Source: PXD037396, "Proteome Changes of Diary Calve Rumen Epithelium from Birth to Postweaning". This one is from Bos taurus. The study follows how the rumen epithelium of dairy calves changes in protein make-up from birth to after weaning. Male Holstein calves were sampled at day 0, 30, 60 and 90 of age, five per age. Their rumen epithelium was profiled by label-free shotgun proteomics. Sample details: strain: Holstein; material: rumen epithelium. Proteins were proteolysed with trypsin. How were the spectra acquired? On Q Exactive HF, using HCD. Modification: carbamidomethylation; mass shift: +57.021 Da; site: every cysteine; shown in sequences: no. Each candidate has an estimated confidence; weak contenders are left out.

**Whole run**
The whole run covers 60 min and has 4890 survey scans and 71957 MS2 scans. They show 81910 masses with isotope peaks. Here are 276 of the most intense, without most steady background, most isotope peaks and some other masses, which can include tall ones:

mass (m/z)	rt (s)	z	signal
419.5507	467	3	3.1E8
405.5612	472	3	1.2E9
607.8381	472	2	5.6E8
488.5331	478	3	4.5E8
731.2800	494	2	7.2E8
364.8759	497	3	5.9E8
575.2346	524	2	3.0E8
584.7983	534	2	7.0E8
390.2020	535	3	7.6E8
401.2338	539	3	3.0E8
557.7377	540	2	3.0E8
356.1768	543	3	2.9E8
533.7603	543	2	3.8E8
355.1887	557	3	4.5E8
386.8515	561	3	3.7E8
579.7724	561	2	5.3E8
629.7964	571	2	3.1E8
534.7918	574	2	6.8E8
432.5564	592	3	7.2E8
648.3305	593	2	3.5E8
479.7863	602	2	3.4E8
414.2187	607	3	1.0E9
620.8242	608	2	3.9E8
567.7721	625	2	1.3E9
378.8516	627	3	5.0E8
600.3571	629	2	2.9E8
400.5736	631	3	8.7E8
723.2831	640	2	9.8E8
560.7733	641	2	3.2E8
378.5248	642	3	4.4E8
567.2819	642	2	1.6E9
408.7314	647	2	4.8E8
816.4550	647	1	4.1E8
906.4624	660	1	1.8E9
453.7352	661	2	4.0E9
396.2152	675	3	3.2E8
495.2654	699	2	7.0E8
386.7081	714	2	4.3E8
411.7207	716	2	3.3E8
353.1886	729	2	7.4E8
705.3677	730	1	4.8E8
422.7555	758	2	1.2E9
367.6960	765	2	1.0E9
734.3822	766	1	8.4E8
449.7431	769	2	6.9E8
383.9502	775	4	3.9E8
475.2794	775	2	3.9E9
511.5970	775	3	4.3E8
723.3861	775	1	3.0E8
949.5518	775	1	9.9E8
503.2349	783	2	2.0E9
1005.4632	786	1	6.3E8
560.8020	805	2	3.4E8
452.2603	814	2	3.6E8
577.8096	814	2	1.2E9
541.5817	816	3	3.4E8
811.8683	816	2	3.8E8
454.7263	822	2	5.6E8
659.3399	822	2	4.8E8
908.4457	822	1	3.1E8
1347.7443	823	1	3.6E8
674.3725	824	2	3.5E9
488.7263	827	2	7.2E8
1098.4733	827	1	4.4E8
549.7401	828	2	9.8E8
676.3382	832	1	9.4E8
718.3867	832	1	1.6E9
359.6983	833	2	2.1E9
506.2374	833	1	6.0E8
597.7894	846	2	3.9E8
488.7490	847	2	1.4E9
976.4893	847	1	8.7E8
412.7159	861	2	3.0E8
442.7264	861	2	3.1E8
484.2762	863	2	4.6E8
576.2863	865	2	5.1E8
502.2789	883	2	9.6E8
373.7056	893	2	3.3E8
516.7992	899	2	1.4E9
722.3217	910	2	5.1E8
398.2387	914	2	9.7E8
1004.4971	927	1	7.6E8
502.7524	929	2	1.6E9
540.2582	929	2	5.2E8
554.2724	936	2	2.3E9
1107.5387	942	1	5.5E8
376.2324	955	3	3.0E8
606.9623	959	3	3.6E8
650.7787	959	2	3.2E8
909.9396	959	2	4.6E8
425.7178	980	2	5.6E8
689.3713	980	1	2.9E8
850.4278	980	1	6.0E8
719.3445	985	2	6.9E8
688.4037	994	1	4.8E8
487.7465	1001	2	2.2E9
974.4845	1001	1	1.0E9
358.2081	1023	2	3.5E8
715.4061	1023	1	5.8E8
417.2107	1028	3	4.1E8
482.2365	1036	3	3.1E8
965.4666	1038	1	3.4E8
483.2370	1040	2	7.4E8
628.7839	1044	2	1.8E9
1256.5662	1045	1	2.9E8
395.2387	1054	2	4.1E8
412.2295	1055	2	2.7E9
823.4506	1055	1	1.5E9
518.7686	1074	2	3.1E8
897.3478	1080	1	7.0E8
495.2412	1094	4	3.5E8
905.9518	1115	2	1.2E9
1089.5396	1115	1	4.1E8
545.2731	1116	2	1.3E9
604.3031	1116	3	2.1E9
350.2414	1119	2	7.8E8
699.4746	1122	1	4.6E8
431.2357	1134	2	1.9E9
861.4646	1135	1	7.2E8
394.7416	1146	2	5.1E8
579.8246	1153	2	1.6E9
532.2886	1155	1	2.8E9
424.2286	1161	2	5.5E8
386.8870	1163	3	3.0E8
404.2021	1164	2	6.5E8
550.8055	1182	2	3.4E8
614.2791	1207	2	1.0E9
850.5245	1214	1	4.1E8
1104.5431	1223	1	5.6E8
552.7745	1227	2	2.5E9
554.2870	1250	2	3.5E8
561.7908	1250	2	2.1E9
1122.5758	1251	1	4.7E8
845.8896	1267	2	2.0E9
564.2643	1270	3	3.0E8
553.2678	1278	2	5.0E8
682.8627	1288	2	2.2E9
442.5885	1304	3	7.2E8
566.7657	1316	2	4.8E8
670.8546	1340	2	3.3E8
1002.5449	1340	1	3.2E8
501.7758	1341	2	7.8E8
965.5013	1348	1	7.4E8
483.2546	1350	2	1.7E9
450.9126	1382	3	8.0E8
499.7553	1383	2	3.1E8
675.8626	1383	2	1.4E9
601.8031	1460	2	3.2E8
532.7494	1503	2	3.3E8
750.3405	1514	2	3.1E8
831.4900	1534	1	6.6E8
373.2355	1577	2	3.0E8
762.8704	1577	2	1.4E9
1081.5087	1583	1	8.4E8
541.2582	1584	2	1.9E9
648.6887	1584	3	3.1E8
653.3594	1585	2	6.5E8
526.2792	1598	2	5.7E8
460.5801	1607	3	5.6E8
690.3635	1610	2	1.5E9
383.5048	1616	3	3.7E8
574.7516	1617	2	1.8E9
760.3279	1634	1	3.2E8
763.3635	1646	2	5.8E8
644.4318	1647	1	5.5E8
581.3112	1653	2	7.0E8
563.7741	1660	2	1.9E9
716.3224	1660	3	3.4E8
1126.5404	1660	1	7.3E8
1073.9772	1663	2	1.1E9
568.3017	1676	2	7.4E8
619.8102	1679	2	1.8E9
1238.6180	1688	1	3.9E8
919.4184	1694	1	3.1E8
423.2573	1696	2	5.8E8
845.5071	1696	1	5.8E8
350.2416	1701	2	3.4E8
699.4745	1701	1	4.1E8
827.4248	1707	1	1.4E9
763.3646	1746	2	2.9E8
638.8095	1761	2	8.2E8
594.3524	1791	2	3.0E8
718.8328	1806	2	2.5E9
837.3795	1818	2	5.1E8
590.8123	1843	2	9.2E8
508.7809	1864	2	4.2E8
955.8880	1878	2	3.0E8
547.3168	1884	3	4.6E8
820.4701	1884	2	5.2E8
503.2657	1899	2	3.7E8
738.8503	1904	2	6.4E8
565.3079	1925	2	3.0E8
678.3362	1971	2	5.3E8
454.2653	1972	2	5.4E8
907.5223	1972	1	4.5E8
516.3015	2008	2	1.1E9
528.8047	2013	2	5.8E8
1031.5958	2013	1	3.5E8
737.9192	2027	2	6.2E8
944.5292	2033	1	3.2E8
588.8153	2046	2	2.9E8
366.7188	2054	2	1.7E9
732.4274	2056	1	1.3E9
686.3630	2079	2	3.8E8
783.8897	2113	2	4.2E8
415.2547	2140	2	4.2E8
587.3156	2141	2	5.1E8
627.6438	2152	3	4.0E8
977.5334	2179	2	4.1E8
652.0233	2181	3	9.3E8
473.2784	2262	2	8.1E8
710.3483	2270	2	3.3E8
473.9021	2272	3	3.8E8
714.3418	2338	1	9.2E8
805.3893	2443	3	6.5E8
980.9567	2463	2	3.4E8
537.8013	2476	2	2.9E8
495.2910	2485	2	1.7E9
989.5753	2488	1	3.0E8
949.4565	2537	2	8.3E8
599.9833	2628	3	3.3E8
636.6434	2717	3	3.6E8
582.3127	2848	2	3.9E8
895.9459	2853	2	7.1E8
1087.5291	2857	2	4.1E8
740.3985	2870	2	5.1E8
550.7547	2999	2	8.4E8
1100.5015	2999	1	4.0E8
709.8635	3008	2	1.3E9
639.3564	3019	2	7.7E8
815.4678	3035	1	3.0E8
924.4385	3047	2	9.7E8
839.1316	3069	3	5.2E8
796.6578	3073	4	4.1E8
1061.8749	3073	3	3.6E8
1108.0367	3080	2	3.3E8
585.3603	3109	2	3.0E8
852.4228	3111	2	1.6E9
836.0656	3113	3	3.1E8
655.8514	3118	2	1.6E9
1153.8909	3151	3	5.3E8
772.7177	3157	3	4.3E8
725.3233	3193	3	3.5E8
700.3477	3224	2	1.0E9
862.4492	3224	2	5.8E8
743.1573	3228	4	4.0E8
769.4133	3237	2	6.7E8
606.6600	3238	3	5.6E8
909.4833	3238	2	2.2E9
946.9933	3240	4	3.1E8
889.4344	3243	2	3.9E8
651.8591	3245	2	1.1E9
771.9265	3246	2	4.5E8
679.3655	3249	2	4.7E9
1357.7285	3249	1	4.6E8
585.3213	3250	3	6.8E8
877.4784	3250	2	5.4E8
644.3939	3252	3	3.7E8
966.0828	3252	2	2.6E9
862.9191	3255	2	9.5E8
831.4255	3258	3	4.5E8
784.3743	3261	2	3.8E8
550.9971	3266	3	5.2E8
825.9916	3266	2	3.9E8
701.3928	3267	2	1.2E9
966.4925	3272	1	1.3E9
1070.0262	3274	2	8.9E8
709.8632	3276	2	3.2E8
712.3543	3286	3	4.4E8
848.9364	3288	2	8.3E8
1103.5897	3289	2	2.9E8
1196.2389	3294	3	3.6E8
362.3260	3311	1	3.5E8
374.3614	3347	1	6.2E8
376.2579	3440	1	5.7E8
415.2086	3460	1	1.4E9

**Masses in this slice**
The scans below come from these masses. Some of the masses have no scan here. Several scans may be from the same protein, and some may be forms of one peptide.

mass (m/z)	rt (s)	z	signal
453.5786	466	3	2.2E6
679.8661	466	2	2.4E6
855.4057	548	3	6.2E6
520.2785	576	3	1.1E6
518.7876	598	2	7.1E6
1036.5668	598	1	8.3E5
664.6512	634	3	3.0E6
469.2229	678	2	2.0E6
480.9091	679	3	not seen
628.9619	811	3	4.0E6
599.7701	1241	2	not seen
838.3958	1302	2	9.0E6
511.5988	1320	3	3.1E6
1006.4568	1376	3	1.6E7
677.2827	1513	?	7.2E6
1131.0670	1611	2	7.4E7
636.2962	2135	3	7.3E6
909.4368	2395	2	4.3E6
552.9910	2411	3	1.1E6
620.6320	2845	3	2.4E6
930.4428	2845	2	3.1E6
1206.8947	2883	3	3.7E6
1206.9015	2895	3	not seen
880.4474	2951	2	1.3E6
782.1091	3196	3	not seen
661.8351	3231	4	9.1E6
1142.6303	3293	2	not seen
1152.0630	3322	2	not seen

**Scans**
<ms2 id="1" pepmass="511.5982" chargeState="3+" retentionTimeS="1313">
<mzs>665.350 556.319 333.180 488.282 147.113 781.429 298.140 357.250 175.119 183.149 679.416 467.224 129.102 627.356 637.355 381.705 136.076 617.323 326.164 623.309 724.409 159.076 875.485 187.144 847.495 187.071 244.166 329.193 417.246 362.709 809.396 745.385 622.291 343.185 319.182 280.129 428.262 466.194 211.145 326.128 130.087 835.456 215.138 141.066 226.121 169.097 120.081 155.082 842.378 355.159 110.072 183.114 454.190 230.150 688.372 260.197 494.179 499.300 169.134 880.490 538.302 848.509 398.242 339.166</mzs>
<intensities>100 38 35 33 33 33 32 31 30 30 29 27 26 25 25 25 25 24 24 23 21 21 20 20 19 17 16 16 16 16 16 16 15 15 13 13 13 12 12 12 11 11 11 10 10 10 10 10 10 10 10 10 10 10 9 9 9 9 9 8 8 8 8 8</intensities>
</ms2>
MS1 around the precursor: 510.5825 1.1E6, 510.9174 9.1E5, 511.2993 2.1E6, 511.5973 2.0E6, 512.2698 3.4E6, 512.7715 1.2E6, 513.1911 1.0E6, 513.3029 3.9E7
Possible sequences:
#1 GEP[Oxidation]GPAGAVGPAGAVGPR (prob. 0.70)
Annotation:
ion	m/z
a2	159.076
y1	175.119
b2	187.071
y3	329.193
int(P[Oxidation]GPA)	339.166
y8++	362.709
y4	428.262
b5	454.190
int(P[Oxidation]GPAGA)	467.224
y5	499.300
y6	556.319
y7	627.356
y16-NH3++	665.350
y8	724.409
y9	781.429
y10	880.490

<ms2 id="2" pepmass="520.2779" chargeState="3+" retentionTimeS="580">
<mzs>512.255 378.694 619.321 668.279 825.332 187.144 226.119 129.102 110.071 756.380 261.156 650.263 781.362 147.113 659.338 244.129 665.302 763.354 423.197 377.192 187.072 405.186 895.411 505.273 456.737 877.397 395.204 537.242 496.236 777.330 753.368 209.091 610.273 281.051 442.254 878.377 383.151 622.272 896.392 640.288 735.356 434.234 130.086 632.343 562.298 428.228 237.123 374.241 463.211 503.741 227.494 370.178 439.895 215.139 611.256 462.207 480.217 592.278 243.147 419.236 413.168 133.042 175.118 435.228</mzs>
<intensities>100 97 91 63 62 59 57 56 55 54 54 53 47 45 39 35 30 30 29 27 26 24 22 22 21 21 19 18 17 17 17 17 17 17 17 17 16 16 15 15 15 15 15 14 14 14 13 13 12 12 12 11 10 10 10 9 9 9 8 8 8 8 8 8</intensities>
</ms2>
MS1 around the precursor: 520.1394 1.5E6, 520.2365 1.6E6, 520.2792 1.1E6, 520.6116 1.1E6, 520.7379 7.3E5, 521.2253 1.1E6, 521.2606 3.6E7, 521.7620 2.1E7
Possible sequences: no confident match

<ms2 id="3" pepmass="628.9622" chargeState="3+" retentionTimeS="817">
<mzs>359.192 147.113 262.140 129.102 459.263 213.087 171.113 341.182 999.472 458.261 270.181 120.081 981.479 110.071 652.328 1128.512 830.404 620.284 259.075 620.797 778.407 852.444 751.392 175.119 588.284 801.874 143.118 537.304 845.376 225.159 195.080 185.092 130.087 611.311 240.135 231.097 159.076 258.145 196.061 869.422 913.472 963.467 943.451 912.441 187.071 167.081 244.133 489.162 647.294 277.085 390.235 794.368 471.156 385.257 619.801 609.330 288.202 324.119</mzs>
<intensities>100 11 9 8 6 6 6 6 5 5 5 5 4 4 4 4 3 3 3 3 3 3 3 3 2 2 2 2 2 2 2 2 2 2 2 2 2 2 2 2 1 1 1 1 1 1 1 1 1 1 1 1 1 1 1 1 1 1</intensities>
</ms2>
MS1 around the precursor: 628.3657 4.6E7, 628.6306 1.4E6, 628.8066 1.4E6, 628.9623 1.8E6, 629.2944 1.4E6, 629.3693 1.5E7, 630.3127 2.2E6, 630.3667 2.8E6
Possible sequences:
#1 FGQGVHHAAGQFGNEAEK isolated at M+1 (prob. 0.55)
Annotation:
ion	m/z
imm H	110.071
imm F	120.081
y1-H2O	129.102
y1-NH3	130.087
y1	147.113
y2-H2O	258.145
y12-H2O++	620.797
y6	647.294
y7	794.368

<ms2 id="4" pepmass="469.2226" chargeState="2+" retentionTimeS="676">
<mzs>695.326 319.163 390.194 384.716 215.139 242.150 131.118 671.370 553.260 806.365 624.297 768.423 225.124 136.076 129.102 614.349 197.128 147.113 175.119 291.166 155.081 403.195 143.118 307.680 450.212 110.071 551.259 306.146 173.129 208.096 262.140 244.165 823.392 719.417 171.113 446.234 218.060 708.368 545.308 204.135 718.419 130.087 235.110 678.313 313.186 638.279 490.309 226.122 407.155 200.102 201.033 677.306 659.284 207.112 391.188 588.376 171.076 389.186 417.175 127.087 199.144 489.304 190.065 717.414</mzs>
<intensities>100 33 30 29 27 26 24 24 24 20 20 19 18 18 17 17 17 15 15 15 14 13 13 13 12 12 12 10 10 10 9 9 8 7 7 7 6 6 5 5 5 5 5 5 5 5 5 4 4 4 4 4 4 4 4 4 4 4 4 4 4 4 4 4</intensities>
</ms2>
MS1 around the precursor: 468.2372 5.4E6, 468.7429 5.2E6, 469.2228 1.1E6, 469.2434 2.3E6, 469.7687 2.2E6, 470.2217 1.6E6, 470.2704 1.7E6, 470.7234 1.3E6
Possible sequences:
#1 NDYVAAER (prob. 0.90)
Annotation:
ion	m/z
imm Y	136.076
y1	175.119
y7-H2O++	403.195
y4	446.234
y5	545.308
y6	708.368
y7-NH3	806.365
y7	823.392

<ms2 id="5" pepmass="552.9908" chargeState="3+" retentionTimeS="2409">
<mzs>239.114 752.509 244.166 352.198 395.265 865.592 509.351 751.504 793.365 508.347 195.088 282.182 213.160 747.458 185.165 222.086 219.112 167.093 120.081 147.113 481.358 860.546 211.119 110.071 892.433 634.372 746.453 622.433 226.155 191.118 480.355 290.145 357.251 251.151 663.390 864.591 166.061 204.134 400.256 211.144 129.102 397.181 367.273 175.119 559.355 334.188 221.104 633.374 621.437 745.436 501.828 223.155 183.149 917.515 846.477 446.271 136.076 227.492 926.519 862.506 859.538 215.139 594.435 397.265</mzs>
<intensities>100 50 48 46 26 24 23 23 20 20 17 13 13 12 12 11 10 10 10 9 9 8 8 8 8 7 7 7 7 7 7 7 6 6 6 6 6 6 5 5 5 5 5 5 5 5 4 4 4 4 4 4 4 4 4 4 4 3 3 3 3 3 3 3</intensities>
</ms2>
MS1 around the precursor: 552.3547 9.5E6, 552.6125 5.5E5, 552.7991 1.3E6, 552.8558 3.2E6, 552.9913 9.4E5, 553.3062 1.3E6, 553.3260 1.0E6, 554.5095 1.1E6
Possible sequences:
#1 FALPTAHHVLGLPVGK (prob. 0.90)
Annotation:
ion	m/z
imm H	110.071
imm F	120.081
y1-H2O	129.102
y1	147.113
a2	191.118
y2	204.134
b2	219.112
y4	400.256
y13++	663.390
y15-H2O++	746.453
Probably co-isolated: THLPLALLPK, charge 2, m/z 551.85; its peaks: b2 239.114, y2 244.166, b3 352.198, y3 357.251, b6 633.374, y7 751.504, b8 859.538, y8 864.591

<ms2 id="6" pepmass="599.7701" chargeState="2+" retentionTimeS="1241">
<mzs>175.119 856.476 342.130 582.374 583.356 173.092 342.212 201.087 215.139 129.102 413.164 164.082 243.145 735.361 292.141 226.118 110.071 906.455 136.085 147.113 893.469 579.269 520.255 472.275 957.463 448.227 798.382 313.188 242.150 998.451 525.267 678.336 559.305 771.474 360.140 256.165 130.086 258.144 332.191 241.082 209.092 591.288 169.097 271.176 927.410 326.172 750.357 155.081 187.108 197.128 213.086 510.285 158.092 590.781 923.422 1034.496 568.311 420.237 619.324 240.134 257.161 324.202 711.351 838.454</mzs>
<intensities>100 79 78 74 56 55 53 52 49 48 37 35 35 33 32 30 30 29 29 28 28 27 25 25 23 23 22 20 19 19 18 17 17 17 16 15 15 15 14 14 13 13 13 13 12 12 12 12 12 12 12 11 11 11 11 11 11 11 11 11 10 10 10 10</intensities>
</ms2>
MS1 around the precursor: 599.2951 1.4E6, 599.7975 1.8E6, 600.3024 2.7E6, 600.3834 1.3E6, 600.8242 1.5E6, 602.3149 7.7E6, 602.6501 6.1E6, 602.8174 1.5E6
Possible sequences:
#1 AEAESWYQSK (prob. 0.85)
Annotation:
ion	m/z
y1-H2O	129.102
y1-NH3	130.086
y1	147.113
a2	173.092
b2	201.087
y4	525.267
y5	711.351
y6	798.382
y7	927.410
y8	998.451

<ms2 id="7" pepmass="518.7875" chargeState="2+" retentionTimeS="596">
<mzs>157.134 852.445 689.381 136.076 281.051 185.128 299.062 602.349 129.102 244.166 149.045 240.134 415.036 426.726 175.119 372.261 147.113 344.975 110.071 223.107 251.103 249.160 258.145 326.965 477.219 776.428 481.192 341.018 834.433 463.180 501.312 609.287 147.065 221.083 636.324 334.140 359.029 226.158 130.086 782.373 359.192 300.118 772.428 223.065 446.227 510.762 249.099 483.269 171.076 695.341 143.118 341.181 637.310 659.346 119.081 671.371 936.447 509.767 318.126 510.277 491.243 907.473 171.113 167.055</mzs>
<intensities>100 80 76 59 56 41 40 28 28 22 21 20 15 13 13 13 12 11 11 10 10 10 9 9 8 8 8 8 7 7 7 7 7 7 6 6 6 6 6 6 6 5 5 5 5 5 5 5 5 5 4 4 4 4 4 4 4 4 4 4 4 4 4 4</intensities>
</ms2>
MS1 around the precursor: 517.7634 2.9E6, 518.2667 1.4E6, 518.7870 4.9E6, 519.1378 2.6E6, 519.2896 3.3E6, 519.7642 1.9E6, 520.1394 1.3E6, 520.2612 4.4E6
Possible sequences:
#1 ALYSTEKPK (prob. 0.99)
Annotation:
ion	m/z
y1-H2O	129.102
y1-NH3	130.086
imm Y	136.076
y1	147.113
a2	157.134
b2	185.128
int(YS-CO)	223.107
int(EK-H2O)	240.134
y2	244.166
int(YS)	251.103
int(EK)	258.145
int(TEK-H2O)	341.181
int(TEK)	359.192
y3	372.261
y7++	426.726
int(STEK)	446.227
int(YSTE)	481.192
y8++	483.269
p-NH3++	510.277
y5	602.349
y6-H2O	671.371
y6	689.381
y7-H2O	834.433
y7	852.445

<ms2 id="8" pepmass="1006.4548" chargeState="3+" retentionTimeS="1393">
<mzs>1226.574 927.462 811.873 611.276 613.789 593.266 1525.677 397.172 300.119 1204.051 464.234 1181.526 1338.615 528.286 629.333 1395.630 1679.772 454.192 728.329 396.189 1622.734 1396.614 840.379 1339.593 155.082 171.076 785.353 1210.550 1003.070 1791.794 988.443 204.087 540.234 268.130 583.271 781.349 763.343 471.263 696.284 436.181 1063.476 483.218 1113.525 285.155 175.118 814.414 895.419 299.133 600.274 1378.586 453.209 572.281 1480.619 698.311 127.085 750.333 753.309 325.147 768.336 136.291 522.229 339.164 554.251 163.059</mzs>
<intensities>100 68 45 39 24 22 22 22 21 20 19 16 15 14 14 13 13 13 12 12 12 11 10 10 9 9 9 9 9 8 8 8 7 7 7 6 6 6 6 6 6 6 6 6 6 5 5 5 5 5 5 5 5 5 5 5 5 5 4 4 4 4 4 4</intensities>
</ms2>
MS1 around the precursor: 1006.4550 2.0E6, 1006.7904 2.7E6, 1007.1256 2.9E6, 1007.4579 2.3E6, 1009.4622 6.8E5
Possible sequences:
#1 GPP[Oxidation]GASGAP[Oxidation]GPQGFQGPP[Oxidation]GEP[Oxidation]GEP[Oxidation]GQTGPAGAR (prob. 0.70)
#2 GP[Oxidation]PGASGAP[Oxidation]GPQGFQGPP[Oxidation]GEP[Oxidation]GEP[Oxidation]GQTGPAGAR (prob. 0.05)
Annotation, assuming the first:
ion	m/z
a2	127.085
b2	155.082
int(P[Oxidation]G)	171.076
y1	175.118
b3	268.130
int(P[Oxidation]GQ)	299.133
int(P[Oxidation]GE)	300.119
b4	325.147
int(PP[Oxidation]GA)	339.164
b5	396.189
int(PP[Oxidation]GE)	397.172
int(P[Oxidation]GPQG)	453.209
y10++	464.234
y5	471.263
b6	483.218
b7-H2O	522.229
y6	528.286
b7	540.234
int(P[Oxidation]GQTGP)	554.251
b8-H2O	593.266
int(P[Oxidation]GPQGF)	600.274
b8	611.276
y13++	613.789
y7	629.333
y15-NH3++	698.311
y16++	763.343
b10	781.349
y17++	811.873
y9	814.414
y18++	840.379
y19-H2O++	895.419
y10	927.462
b12-H2O	988.443
b13	1063.476
y12	1113.525
y25++	1204.051
b14	1210.550
y13	1226.574
b15	1338.615
b16-NH3	1378.586
b16	1395.630
y16	1525.677
y17	1622.734
y18	1679.772
b20	1791.794

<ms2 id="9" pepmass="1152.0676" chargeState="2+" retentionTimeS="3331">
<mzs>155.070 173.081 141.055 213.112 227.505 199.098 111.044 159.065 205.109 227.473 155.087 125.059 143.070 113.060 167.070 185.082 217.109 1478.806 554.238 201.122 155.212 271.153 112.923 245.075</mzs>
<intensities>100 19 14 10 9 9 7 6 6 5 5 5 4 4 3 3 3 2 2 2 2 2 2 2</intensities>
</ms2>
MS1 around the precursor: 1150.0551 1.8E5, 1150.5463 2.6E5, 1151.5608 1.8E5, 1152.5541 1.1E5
Possible sequences: no reliable match

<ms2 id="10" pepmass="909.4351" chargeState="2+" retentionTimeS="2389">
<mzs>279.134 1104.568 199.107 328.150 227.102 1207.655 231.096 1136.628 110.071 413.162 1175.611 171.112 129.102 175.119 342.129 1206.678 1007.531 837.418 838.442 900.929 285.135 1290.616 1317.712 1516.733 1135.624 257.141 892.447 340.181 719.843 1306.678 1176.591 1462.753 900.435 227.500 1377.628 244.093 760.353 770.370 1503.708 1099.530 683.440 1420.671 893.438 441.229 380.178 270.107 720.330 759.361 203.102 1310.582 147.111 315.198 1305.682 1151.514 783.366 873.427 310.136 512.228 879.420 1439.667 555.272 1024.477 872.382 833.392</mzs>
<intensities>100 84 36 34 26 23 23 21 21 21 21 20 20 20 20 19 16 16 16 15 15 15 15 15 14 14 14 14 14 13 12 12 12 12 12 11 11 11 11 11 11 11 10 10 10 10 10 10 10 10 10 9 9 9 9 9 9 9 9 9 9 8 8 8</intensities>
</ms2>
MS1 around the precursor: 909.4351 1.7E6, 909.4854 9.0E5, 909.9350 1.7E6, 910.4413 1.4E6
Possible sequences:
#1 TEAPEDAPGIQELYER (prob. 0.99)
Annotation:
ion	m/z
y1	175.119
a2	203.102
b2	231.096
int(PED)	342.129
y6	837.418
p-H2O++	900.435
p-NH3++	900.929
y8	1007.531
y9	1104.568
y10	1175.611
y11	1290.616
y13	1516.733

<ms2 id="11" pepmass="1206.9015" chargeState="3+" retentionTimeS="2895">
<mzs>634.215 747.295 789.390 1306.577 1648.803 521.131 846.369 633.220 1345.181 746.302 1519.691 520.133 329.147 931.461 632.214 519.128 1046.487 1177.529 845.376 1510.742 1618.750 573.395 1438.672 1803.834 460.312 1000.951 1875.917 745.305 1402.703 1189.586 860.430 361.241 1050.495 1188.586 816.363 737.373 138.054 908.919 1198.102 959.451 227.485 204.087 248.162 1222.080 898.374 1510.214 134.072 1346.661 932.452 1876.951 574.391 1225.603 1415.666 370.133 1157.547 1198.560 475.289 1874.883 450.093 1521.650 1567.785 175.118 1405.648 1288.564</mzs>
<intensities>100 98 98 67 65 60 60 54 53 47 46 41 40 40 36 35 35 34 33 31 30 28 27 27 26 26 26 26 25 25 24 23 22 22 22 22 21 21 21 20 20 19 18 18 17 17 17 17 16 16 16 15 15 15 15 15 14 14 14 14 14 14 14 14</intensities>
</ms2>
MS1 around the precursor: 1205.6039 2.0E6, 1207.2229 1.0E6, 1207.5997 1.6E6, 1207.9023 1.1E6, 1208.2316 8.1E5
Possible sequences:
#1 KNHEEEMKEFSNQLAGQVNVEM[Oxidation]DAAP[Oxidation]GVDLTR (prob. 0.35)
Annotation:
ion	m/z
y1	175.118
b13++	816.363
b7	898.374
b17++	1000.951
b18++	1050.495
y11	1177.529
y12-H2O	1288.564
y12	1306.577
y13	1405.648
y14	1519.691
y15	1618.750
y17	1803.834
y18	1874.883

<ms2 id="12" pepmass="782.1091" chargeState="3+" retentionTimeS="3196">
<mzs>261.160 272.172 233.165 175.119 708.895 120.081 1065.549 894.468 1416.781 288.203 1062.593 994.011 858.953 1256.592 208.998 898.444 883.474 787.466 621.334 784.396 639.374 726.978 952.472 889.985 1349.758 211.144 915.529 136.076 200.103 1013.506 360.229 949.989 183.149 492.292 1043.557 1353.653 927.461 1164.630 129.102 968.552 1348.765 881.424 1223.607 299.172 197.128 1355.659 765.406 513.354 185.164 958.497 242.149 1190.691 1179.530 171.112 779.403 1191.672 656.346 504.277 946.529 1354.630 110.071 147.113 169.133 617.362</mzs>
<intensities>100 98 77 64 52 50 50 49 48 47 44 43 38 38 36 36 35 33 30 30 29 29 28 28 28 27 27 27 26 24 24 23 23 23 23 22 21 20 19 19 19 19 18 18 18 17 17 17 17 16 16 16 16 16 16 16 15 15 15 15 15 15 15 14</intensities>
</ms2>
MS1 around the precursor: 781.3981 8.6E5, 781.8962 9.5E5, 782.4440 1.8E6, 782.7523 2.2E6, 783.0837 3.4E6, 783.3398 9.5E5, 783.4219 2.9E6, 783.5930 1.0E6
Possible sequences:
#1 RQGGLGSINIPLLADLNHQISK (prob. 0.50)
#2 AASVFYSRLLAAATLRSHRPR isolated at M+1 (prob. 0.10)
Annotation, assuming the first:
ion	m/z
imm H	110.071
y1-H2O	129.102
y1	147.113
y9-H2O++	504.277
y11-H2O++	617.362
b7	656.346
b9	883.474
y12	1348.765
y12 isotope	1349.758
Probably co-isolated: LFVAQAGGADPEKFQGLISELR, charge 3, m/z 782.75; its peaks: y1 175.119, b2 261.160, y2 288.203, b3 360.229, y7 787.466, y8 915.529, y9 1062.593, y10 1190.691, y12 1416.781

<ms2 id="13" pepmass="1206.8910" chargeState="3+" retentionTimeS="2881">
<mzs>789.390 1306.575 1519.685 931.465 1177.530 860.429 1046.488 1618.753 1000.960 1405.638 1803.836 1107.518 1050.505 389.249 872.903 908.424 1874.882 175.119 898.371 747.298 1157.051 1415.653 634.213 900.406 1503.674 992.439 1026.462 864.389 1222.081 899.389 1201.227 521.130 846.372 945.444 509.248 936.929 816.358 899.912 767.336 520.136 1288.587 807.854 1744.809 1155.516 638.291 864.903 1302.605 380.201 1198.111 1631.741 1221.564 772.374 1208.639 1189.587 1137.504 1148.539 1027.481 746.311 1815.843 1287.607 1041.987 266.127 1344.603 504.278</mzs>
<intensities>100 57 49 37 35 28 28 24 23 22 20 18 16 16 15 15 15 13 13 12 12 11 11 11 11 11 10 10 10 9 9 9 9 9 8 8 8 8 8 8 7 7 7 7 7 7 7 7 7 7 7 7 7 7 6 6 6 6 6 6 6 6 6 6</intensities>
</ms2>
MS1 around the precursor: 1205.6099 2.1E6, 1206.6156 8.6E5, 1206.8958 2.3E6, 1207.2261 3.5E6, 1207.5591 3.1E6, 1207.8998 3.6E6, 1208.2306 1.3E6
Possible sequences: not identified

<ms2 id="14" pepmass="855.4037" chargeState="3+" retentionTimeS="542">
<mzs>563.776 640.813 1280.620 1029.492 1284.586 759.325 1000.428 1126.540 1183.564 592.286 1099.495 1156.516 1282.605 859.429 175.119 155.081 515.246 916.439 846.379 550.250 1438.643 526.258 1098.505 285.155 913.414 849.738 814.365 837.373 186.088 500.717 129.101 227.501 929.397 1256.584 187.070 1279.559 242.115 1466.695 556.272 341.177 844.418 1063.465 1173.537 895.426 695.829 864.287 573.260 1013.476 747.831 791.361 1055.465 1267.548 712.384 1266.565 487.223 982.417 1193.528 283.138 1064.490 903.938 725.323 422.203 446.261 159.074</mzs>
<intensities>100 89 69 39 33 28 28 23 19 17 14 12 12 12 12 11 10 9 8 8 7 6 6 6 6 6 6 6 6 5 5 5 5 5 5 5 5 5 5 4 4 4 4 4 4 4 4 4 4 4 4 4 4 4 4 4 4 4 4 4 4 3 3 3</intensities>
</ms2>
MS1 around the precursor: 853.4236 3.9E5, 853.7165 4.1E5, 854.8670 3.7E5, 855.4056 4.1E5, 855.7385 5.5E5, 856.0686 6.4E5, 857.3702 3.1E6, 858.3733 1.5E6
Possible sequences:
#1 GESGNKGEP[Oxidation]GAVGQPGPP[Oxidation]GPSGEEGKR (prob. 0.70)
Annotation:
ion	m/z
int(PG)	155.081
a2	159.074
y1	175.119
int(GQ)	186.088
b2	187.070
int(GQP)	283.138
int(VGQ)	285.155
int(PGPP[Oxidation]G)	422.203
b11++	500.717
y10++	515.246
int(P[Oxidation]GAVGQ)	526.258
b12++	550.250
y11++	563.776
b6	573.260
y12++	592.286
y13++	640.813
y14-H2O++	695.829
b8	759.325
p-NH3+++	849.738
y8	859.429
y9	916.439
b10	929.397
b11-H2O	982.417
b11	1000.428
y10	1029.492
b12	1099.495
y11	1126.540
b13	1156.516
y12	1183.564
a14	1256.584
b14-H2O	1266.565
b14-NH3	1267.548
y13	1280.620
b14	1284.586
b16	1438.643

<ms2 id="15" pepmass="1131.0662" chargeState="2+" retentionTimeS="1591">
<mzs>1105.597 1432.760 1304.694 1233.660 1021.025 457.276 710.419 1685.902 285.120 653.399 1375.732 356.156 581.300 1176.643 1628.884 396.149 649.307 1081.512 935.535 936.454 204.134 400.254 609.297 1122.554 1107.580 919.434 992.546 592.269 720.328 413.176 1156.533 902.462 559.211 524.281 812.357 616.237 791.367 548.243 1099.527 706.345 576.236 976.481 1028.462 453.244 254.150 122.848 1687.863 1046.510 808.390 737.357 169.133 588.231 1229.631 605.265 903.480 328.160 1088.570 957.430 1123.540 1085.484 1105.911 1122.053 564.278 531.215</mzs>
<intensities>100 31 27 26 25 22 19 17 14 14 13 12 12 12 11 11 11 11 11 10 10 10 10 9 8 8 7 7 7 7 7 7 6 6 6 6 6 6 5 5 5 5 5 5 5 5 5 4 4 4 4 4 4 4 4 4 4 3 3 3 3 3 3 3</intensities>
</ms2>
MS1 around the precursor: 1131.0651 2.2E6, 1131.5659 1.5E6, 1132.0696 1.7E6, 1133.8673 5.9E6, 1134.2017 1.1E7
Possible sequences:
#1 GYP[Oxidation]GNAGPVGAAGAP[Oxidation]GPQGPVGPVGK (prob. 0.70)
Annotation:
ion	m/z
y2	204.134
int(GPV)	254.150
int(P[Oxidation]GN)	285.120
int(P[Oxidation]GNA)	356.156
y4	400.254
int(P[Oxidation]GNAG)	413.176
int(PVGAAG)	453.244
y5	457.276
a6	548.243
b6-NH3	559.211
b6	576.236
b7-NH3	616.237
y7	653.399
y8	710.419
b9-NH3	812.357
y10	935.535
b11	957.430
y11	992.546
y24++	1021.025
b12	1028.462
b13	1085.484
y12-NH3	1088.570
y12	1105.597
p-H2O++	1122.053
p-NH3++	1122.554
b14	1156.533
y13	1176.643
y14	1233.660
y15	1304.694
y16	1375.732
y17	1432.760
y19	1628.884
y20	1685.902

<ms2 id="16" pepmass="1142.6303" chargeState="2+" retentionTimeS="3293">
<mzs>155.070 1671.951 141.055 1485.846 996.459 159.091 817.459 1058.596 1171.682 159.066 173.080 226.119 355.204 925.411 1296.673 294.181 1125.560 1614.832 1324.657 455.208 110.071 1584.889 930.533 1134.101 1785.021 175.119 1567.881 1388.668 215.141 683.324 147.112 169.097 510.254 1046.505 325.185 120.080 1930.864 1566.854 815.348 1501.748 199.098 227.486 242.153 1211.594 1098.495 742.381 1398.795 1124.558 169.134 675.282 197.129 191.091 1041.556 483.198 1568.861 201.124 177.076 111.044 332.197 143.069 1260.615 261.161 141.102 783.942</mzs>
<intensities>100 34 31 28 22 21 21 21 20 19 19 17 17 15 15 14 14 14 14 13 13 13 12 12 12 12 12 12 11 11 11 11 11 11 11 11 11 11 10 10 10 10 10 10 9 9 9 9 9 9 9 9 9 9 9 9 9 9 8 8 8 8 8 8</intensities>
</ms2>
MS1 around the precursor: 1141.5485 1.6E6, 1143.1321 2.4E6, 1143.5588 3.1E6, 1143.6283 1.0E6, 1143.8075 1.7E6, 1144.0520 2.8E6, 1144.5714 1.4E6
Possible sequences:
#1 QANWLSVSNIIQLGGTVIGSAR (prob. 0.90)
Annotation:
ion	m/z
imm W	159.091
y1	175.119
b4-NH3	483.198
b6-NH3	683.324
y16-H2O++	783.942
y9	817.459
y10	930.533
y11-NH3	1041.556
y11	1058.596
p-NH3++	1134.101
y12	1171.682
y14	1398.795
y15	1485.846
y16-NH3	1567.881
y16	1584.889
y17	1671.951
y18	1785.021

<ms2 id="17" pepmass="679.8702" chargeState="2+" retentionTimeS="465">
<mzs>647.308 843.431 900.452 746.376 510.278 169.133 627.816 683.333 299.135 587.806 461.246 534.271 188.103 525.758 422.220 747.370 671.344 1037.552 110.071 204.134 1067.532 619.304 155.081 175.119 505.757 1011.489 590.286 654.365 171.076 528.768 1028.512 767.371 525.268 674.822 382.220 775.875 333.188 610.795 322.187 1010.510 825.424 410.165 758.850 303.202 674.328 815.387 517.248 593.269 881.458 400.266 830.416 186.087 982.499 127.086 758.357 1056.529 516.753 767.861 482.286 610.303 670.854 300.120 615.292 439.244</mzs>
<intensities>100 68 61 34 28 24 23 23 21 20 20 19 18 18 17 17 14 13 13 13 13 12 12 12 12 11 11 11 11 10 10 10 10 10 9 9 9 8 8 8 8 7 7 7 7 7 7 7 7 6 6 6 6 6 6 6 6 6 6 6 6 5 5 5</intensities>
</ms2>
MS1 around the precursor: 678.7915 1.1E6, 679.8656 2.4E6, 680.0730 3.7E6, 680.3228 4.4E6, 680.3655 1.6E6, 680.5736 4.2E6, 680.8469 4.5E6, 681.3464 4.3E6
Possible sequences:
#1 LAHGVNHAAGQVGK (prob. 0.90)
Annotation:
ion	m/z
imm H	110.071
y2	204.134
y3	303.202
b3	322.187
b11++	528.768
y12++	587.806
p-H2O++	670.854
y9	881.458
y11	1037.552
b11	1056.529

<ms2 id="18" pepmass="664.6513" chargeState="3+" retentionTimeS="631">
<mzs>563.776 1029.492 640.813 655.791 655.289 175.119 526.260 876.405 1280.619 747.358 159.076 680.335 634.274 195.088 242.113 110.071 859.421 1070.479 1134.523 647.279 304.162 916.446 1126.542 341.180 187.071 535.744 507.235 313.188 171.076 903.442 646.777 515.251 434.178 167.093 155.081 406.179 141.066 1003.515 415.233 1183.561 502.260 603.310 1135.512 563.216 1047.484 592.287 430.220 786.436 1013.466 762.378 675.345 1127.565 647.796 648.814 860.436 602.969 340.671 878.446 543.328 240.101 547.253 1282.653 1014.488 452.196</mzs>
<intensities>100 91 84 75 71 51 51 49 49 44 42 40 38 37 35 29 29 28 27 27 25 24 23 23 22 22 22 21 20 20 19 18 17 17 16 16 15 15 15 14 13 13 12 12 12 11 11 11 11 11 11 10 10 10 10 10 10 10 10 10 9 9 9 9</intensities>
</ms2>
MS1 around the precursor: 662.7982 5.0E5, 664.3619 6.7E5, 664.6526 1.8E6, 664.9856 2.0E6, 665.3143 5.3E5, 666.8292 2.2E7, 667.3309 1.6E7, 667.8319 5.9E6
Possible sequences:
#1 GEP[Oxidation]GAVGQPGPP[Oxidation]GPSGEEGKR (prob. 0.65)
Annotation:
ion	m/z
a2	159.076
y1	175.119
b2	187.071
int(P[Oxidation]GA)	242.113
int(P[Oxidation]GAV)	341.180
y8++	430.220
y10++	515.251
int(P[Oxidation]GAVGQ)	526.260
y11++	563.776
y12++	592.287
y13++	640.813
y6	675.345
y7	762.378
y8	859.421
y19++	903.442
y9	916.446
y10	1029.492
y11	1126.542
y12	1183.561
y13	1280.619

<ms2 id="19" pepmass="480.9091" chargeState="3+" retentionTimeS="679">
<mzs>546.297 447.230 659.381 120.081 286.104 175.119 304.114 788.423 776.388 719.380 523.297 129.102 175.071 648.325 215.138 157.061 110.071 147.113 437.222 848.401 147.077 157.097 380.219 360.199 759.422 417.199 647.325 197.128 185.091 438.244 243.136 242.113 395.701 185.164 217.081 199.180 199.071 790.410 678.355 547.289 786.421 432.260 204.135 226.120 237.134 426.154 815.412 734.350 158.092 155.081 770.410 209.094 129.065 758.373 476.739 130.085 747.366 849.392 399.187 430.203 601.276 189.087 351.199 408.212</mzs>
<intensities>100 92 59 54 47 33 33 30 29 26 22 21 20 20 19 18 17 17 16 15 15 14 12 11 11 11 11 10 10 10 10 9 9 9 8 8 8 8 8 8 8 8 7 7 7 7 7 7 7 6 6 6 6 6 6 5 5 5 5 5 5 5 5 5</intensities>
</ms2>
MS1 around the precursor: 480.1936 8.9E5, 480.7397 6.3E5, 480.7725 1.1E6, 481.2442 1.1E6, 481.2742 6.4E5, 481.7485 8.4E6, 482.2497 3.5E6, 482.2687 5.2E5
Possible sequences:
#1 FGQGVHHAAGQFGK (prob. 0.90)
Annotation:
ion	m/z
imm H	110.071
imm F	120.081
y1-H2O	129.102
y1-NH3	130.085
y1	147.113
y2	204.135
y3	351.199
y8++	408.212
y9++	476.739
y13++	647.325
y7	678.355
y8	815.412
Probably co-isolated: SSELVSANR, charge 2, m/z 481.75; its peaks: b2 175.071, y1 175.119, b3 304.114, y3 360.199, b4 417.199, y4 447.230, y5 546.297, y6 659.381, y7 788.423

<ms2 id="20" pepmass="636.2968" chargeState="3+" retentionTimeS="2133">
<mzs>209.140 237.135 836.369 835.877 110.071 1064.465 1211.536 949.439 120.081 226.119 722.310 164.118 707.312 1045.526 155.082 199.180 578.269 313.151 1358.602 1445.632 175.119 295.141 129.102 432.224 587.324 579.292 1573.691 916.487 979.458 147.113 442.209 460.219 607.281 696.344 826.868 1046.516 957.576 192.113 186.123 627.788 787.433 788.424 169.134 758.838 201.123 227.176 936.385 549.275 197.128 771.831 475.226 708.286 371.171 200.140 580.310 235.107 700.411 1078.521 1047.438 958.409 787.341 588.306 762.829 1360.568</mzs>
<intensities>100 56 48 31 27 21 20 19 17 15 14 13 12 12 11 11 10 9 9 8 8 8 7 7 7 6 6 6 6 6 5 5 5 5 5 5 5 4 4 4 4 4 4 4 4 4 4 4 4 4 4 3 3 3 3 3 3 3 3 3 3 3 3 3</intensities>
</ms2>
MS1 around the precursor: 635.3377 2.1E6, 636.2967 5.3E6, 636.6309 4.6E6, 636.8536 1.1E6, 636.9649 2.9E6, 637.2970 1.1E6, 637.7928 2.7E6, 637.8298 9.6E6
Possible sequences:
#1 HVPGASFFDIEECRDK (prob. 0.99)
Annotation:
ion	m/z
imm H	110.071
imm F	120.081
y1-H2O	129.102
y1	147.113
int(PG)	155.082
int(VP-CO)	169.134
int(VP)	197.128
a2	209.140
int(PGA)	226.119
int(SF)	235.107
b2	237.135
int(FF)	295.141
int(PGAS)	313.151
int(PGASF)	460.219
y7++	475.226
b6	549.275
y4	578.269
b7	696.344
y5	707.312
y12++	758.838
y14-H2O++	826.868
y14++	835.877
y7	949.439
y8-NH3	1047.438
y8	1064.465
y9	1211.536
y10	1358.602
y11	1445.632
y13	1573.691

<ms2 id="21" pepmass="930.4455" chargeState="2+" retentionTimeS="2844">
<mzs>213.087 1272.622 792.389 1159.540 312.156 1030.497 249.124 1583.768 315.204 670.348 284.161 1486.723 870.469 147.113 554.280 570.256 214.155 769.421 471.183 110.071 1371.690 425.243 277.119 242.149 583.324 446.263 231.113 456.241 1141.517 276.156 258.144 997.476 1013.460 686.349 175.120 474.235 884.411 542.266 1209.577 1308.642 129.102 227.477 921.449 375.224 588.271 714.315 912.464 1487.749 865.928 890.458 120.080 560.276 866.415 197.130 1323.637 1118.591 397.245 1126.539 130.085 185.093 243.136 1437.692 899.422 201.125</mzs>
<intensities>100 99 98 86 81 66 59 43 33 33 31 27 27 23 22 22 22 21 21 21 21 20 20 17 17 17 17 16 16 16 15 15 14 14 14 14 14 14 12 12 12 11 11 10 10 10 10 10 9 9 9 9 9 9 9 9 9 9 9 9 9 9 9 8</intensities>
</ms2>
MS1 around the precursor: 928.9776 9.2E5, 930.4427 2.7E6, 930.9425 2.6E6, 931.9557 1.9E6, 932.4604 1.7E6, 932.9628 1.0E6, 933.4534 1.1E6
Possible sequences:
#1 EFPDVLECTVSHAVEK (prob. 0.99)
Annotation:
ion	m/z
imm H	110.071
imm F	120.080
y1-H2O	129.102
y1-NH3	130.085
y1	147.113
int(PD-CO)	185.093
int(TV)	201.125
int(PD)	213.087
int(LE)	243.136
a2	249.124
y2-H2O	258.144
y2	276.156
b2	277.119
int(PDV)	312.156
y3	375.224
int(PDVL)	425.243
y4	446.263
b4-H2O	471.183
int(PDVLE)	554.280
a5	560.276
b5-H2O	570.256
y5	583.324
b5	588.271
y6	670.348
y12++	686.349
int(PDVLEC)	714.315
y7	769.421
y14++	792.389
y15++	865.928
y8	870.469
p-H2O++	921.449
y9-NH3	1013.460
y9	1030.497
y10-H2O	1141.517
y10	1159.540
y11	1272.622
y12	1371.690
y13	1486.723
y14	1583.768

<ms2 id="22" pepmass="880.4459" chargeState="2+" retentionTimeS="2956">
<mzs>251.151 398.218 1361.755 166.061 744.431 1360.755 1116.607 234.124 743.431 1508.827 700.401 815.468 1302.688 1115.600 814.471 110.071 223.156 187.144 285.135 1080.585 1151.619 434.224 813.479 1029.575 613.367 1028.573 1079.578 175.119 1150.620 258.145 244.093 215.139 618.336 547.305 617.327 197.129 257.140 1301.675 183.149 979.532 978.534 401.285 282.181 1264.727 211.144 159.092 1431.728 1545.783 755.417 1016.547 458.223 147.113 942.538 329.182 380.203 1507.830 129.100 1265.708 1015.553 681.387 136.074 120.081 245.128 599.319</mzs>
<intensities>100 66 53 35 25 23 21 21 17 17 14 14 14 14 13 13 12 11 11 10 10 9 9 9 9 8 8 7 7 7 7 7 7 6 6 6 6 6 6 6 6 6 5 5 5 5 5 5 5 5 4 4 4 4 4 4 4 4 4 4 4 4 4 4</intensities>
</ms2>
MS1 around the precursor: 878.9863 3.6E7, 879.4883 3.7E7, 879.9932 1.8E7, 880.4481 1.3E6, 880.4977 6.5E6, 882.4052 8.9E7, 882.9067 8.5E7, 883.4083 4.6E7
Possible sequences:
#1 TLNEWSSQ[Deamidated]ISPDLIR (prob. 0.90)
Annotation:
ion	m/z
imm W	159.092
y1	175.119
a2	187.144
b2-H2O	197.129
b2	215.139
b3	329.182
y3	401.285
b4	458.223
y5	613.367
y6	700.401
y7	813.479
y8	942.538
y9	1029.575
y10	1116.607
y11	1302.688
y12	1431.728
y13	1545.783

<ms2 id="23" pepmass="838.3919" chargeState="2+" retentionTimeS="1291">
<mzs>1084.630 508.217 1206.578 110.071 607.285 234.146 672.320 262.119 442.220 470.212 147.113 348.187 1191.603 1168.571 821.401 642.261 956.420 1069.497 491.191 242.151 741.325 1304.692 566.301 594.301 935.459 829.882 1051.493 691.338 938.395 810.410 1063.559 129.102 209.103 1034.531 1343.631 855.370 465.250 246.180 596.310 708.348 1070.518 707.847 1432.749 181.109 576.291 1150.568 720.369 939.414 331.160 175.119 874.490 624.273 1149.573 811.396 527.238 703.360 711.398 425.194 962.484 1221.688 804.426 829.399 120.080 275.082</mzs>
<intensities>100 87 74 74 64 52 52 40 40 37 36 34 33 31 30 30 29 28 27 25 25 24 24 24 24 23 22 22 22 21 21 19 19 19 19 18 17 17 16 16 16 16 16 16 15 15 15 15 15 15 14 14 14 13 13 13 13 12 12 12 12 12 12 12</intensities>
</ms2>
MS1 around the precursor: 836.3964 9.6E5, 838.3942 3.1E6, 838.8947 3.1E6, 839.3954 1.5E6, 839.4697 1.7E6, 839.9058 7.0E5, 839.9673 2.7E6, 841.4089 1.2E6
Possible sequences:
#1 FNAHGDVNTIVCNSK (prob. 0.99)
Annotation:
ion	m/z
imm H	110.071
imm F	120.080
y1-H2O	129.102
y1	147.113
int(AH-CO)	181.109
int(AH)	209.103
y2	234.146
b2	262.119
int(CN)	275.082
y3-NH3	331.160
y3	348.187
a4	442.220
b4	470.212
y4-NH3	491.191
y4	508.217
b5	527.238
y5	607.285
b6	642.261
y12++	672.320
y13++	707.847
y13++ isotope	708.348
y6	720.369
b7	741.325
p-H2O++	829.399
p-NH3++	829.882
b8	855.370
y8	935.459
b9-H2O	938.395
b9	956.420
y9	1034.531
b10-H2O	1051.493
b10	1069.497
y10	1149.573
b11-H2O	1150.568
b11	1168.571
y11	1206.578
y12	1343.631

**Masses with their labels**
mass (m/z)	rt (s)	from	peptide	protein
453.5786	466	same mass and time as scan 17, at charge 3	LAHGVNHAAGQVGK	SBSN
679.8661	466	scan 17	LAHGVNHAAGQVGK	SBSN
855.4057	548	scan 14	GESGNKGEP[Oxidation]GAVGQPGPP[Oxidation]GPSGEEGKR (uncertain)	COL1A2, if the peptide is right
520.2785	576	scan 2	unlabelled	-
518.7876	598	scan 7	ALYSTEKPK	TSTD1
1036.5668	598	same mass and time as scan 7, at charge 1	ALYSTEKPK	TSTD1
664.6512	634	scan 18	GEP[Oxidation]GAVGQPGPP[Oxidation]GPSGEEGKR (uncertain)	COL1A2, if the peptide is right
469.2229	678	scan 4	NDYVAAER	NAPG
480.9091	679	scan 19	FGQGVHHAAGQFGK	SBSN
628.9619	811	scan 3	FGQGVHHAAGQFGNEAEK isolated at M+1 (uncertain)	SBSN, if the peptide is right
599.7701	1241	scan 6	AEAESWYQSK	KRT6A
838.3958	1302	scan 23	FNAHGDVNTIVCNSK	LGALS1
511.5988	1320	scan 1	GEP[Oxidation]GPAGAVGPAGAVGPR (uncertain)	COL1A2, if the peptide is right
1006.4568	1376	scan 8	GPP[Oxidation]GASGAP[Oxidation]GPQGFQGPP[Oxidation]GEP[Oxidation]GEP[Oxidation]GQTGPAGAR (uncertain)	COL1A2, if the peptide is right
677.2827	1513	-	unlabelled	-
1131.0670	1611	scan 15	GYP[Oxidation]GNAGPVGAAGAP[Oxidation]GPQGPVGPVGK (uncertain)	COL1A2, if the peptide is right
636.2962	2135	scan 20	HVPGASFFDIEECRDK	TST
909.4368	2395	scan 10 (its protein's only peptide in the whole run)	TEAPEDAPGIQELYER	CIAO3 (rests on one peptide)
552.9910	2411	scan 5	FALPTAHHVLGLPVGK	CYB5R1
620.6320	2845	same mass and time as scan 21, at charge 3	EFPDVLECTVSHAVEK	GCLM
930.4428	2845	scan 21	EFPDVLECTVSHAVEK	GCLM
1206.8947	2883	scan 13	unlabelled	-
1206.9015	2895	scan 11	KNHEEEMKEFSNQLAGQVNVEM[Oxidation]DAAP[Oxidation]GVDLTR (only a guess)	-
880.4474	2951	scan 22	TLNEWSSQ[Deamidated]ISPDLIR	GCLM
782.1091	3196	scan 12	RQGGLGSINIPLLADLNHQISK (uncertain)	PRDX4, if the peptide is right
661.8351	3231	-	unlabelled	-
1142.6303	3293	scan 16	QANWLSVSNIIQLGGTVIGSAR	PFKL
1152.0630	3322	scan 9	unlabelled	-

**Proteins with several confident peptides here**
- Scans 17 and 19: 2 peptides of Suprabasin (SBSN, A6QQF6). These scans cover residues 115-128 and 403-416 of its 557 residues. Scan 3 may belong here too.
- Scans 21 and 22: 2 peptides of Glutamate--cysteine ligase regulatory subunit (GCLM, Q2T9Y6). These scans cover residues 50-80 of its 274 residues.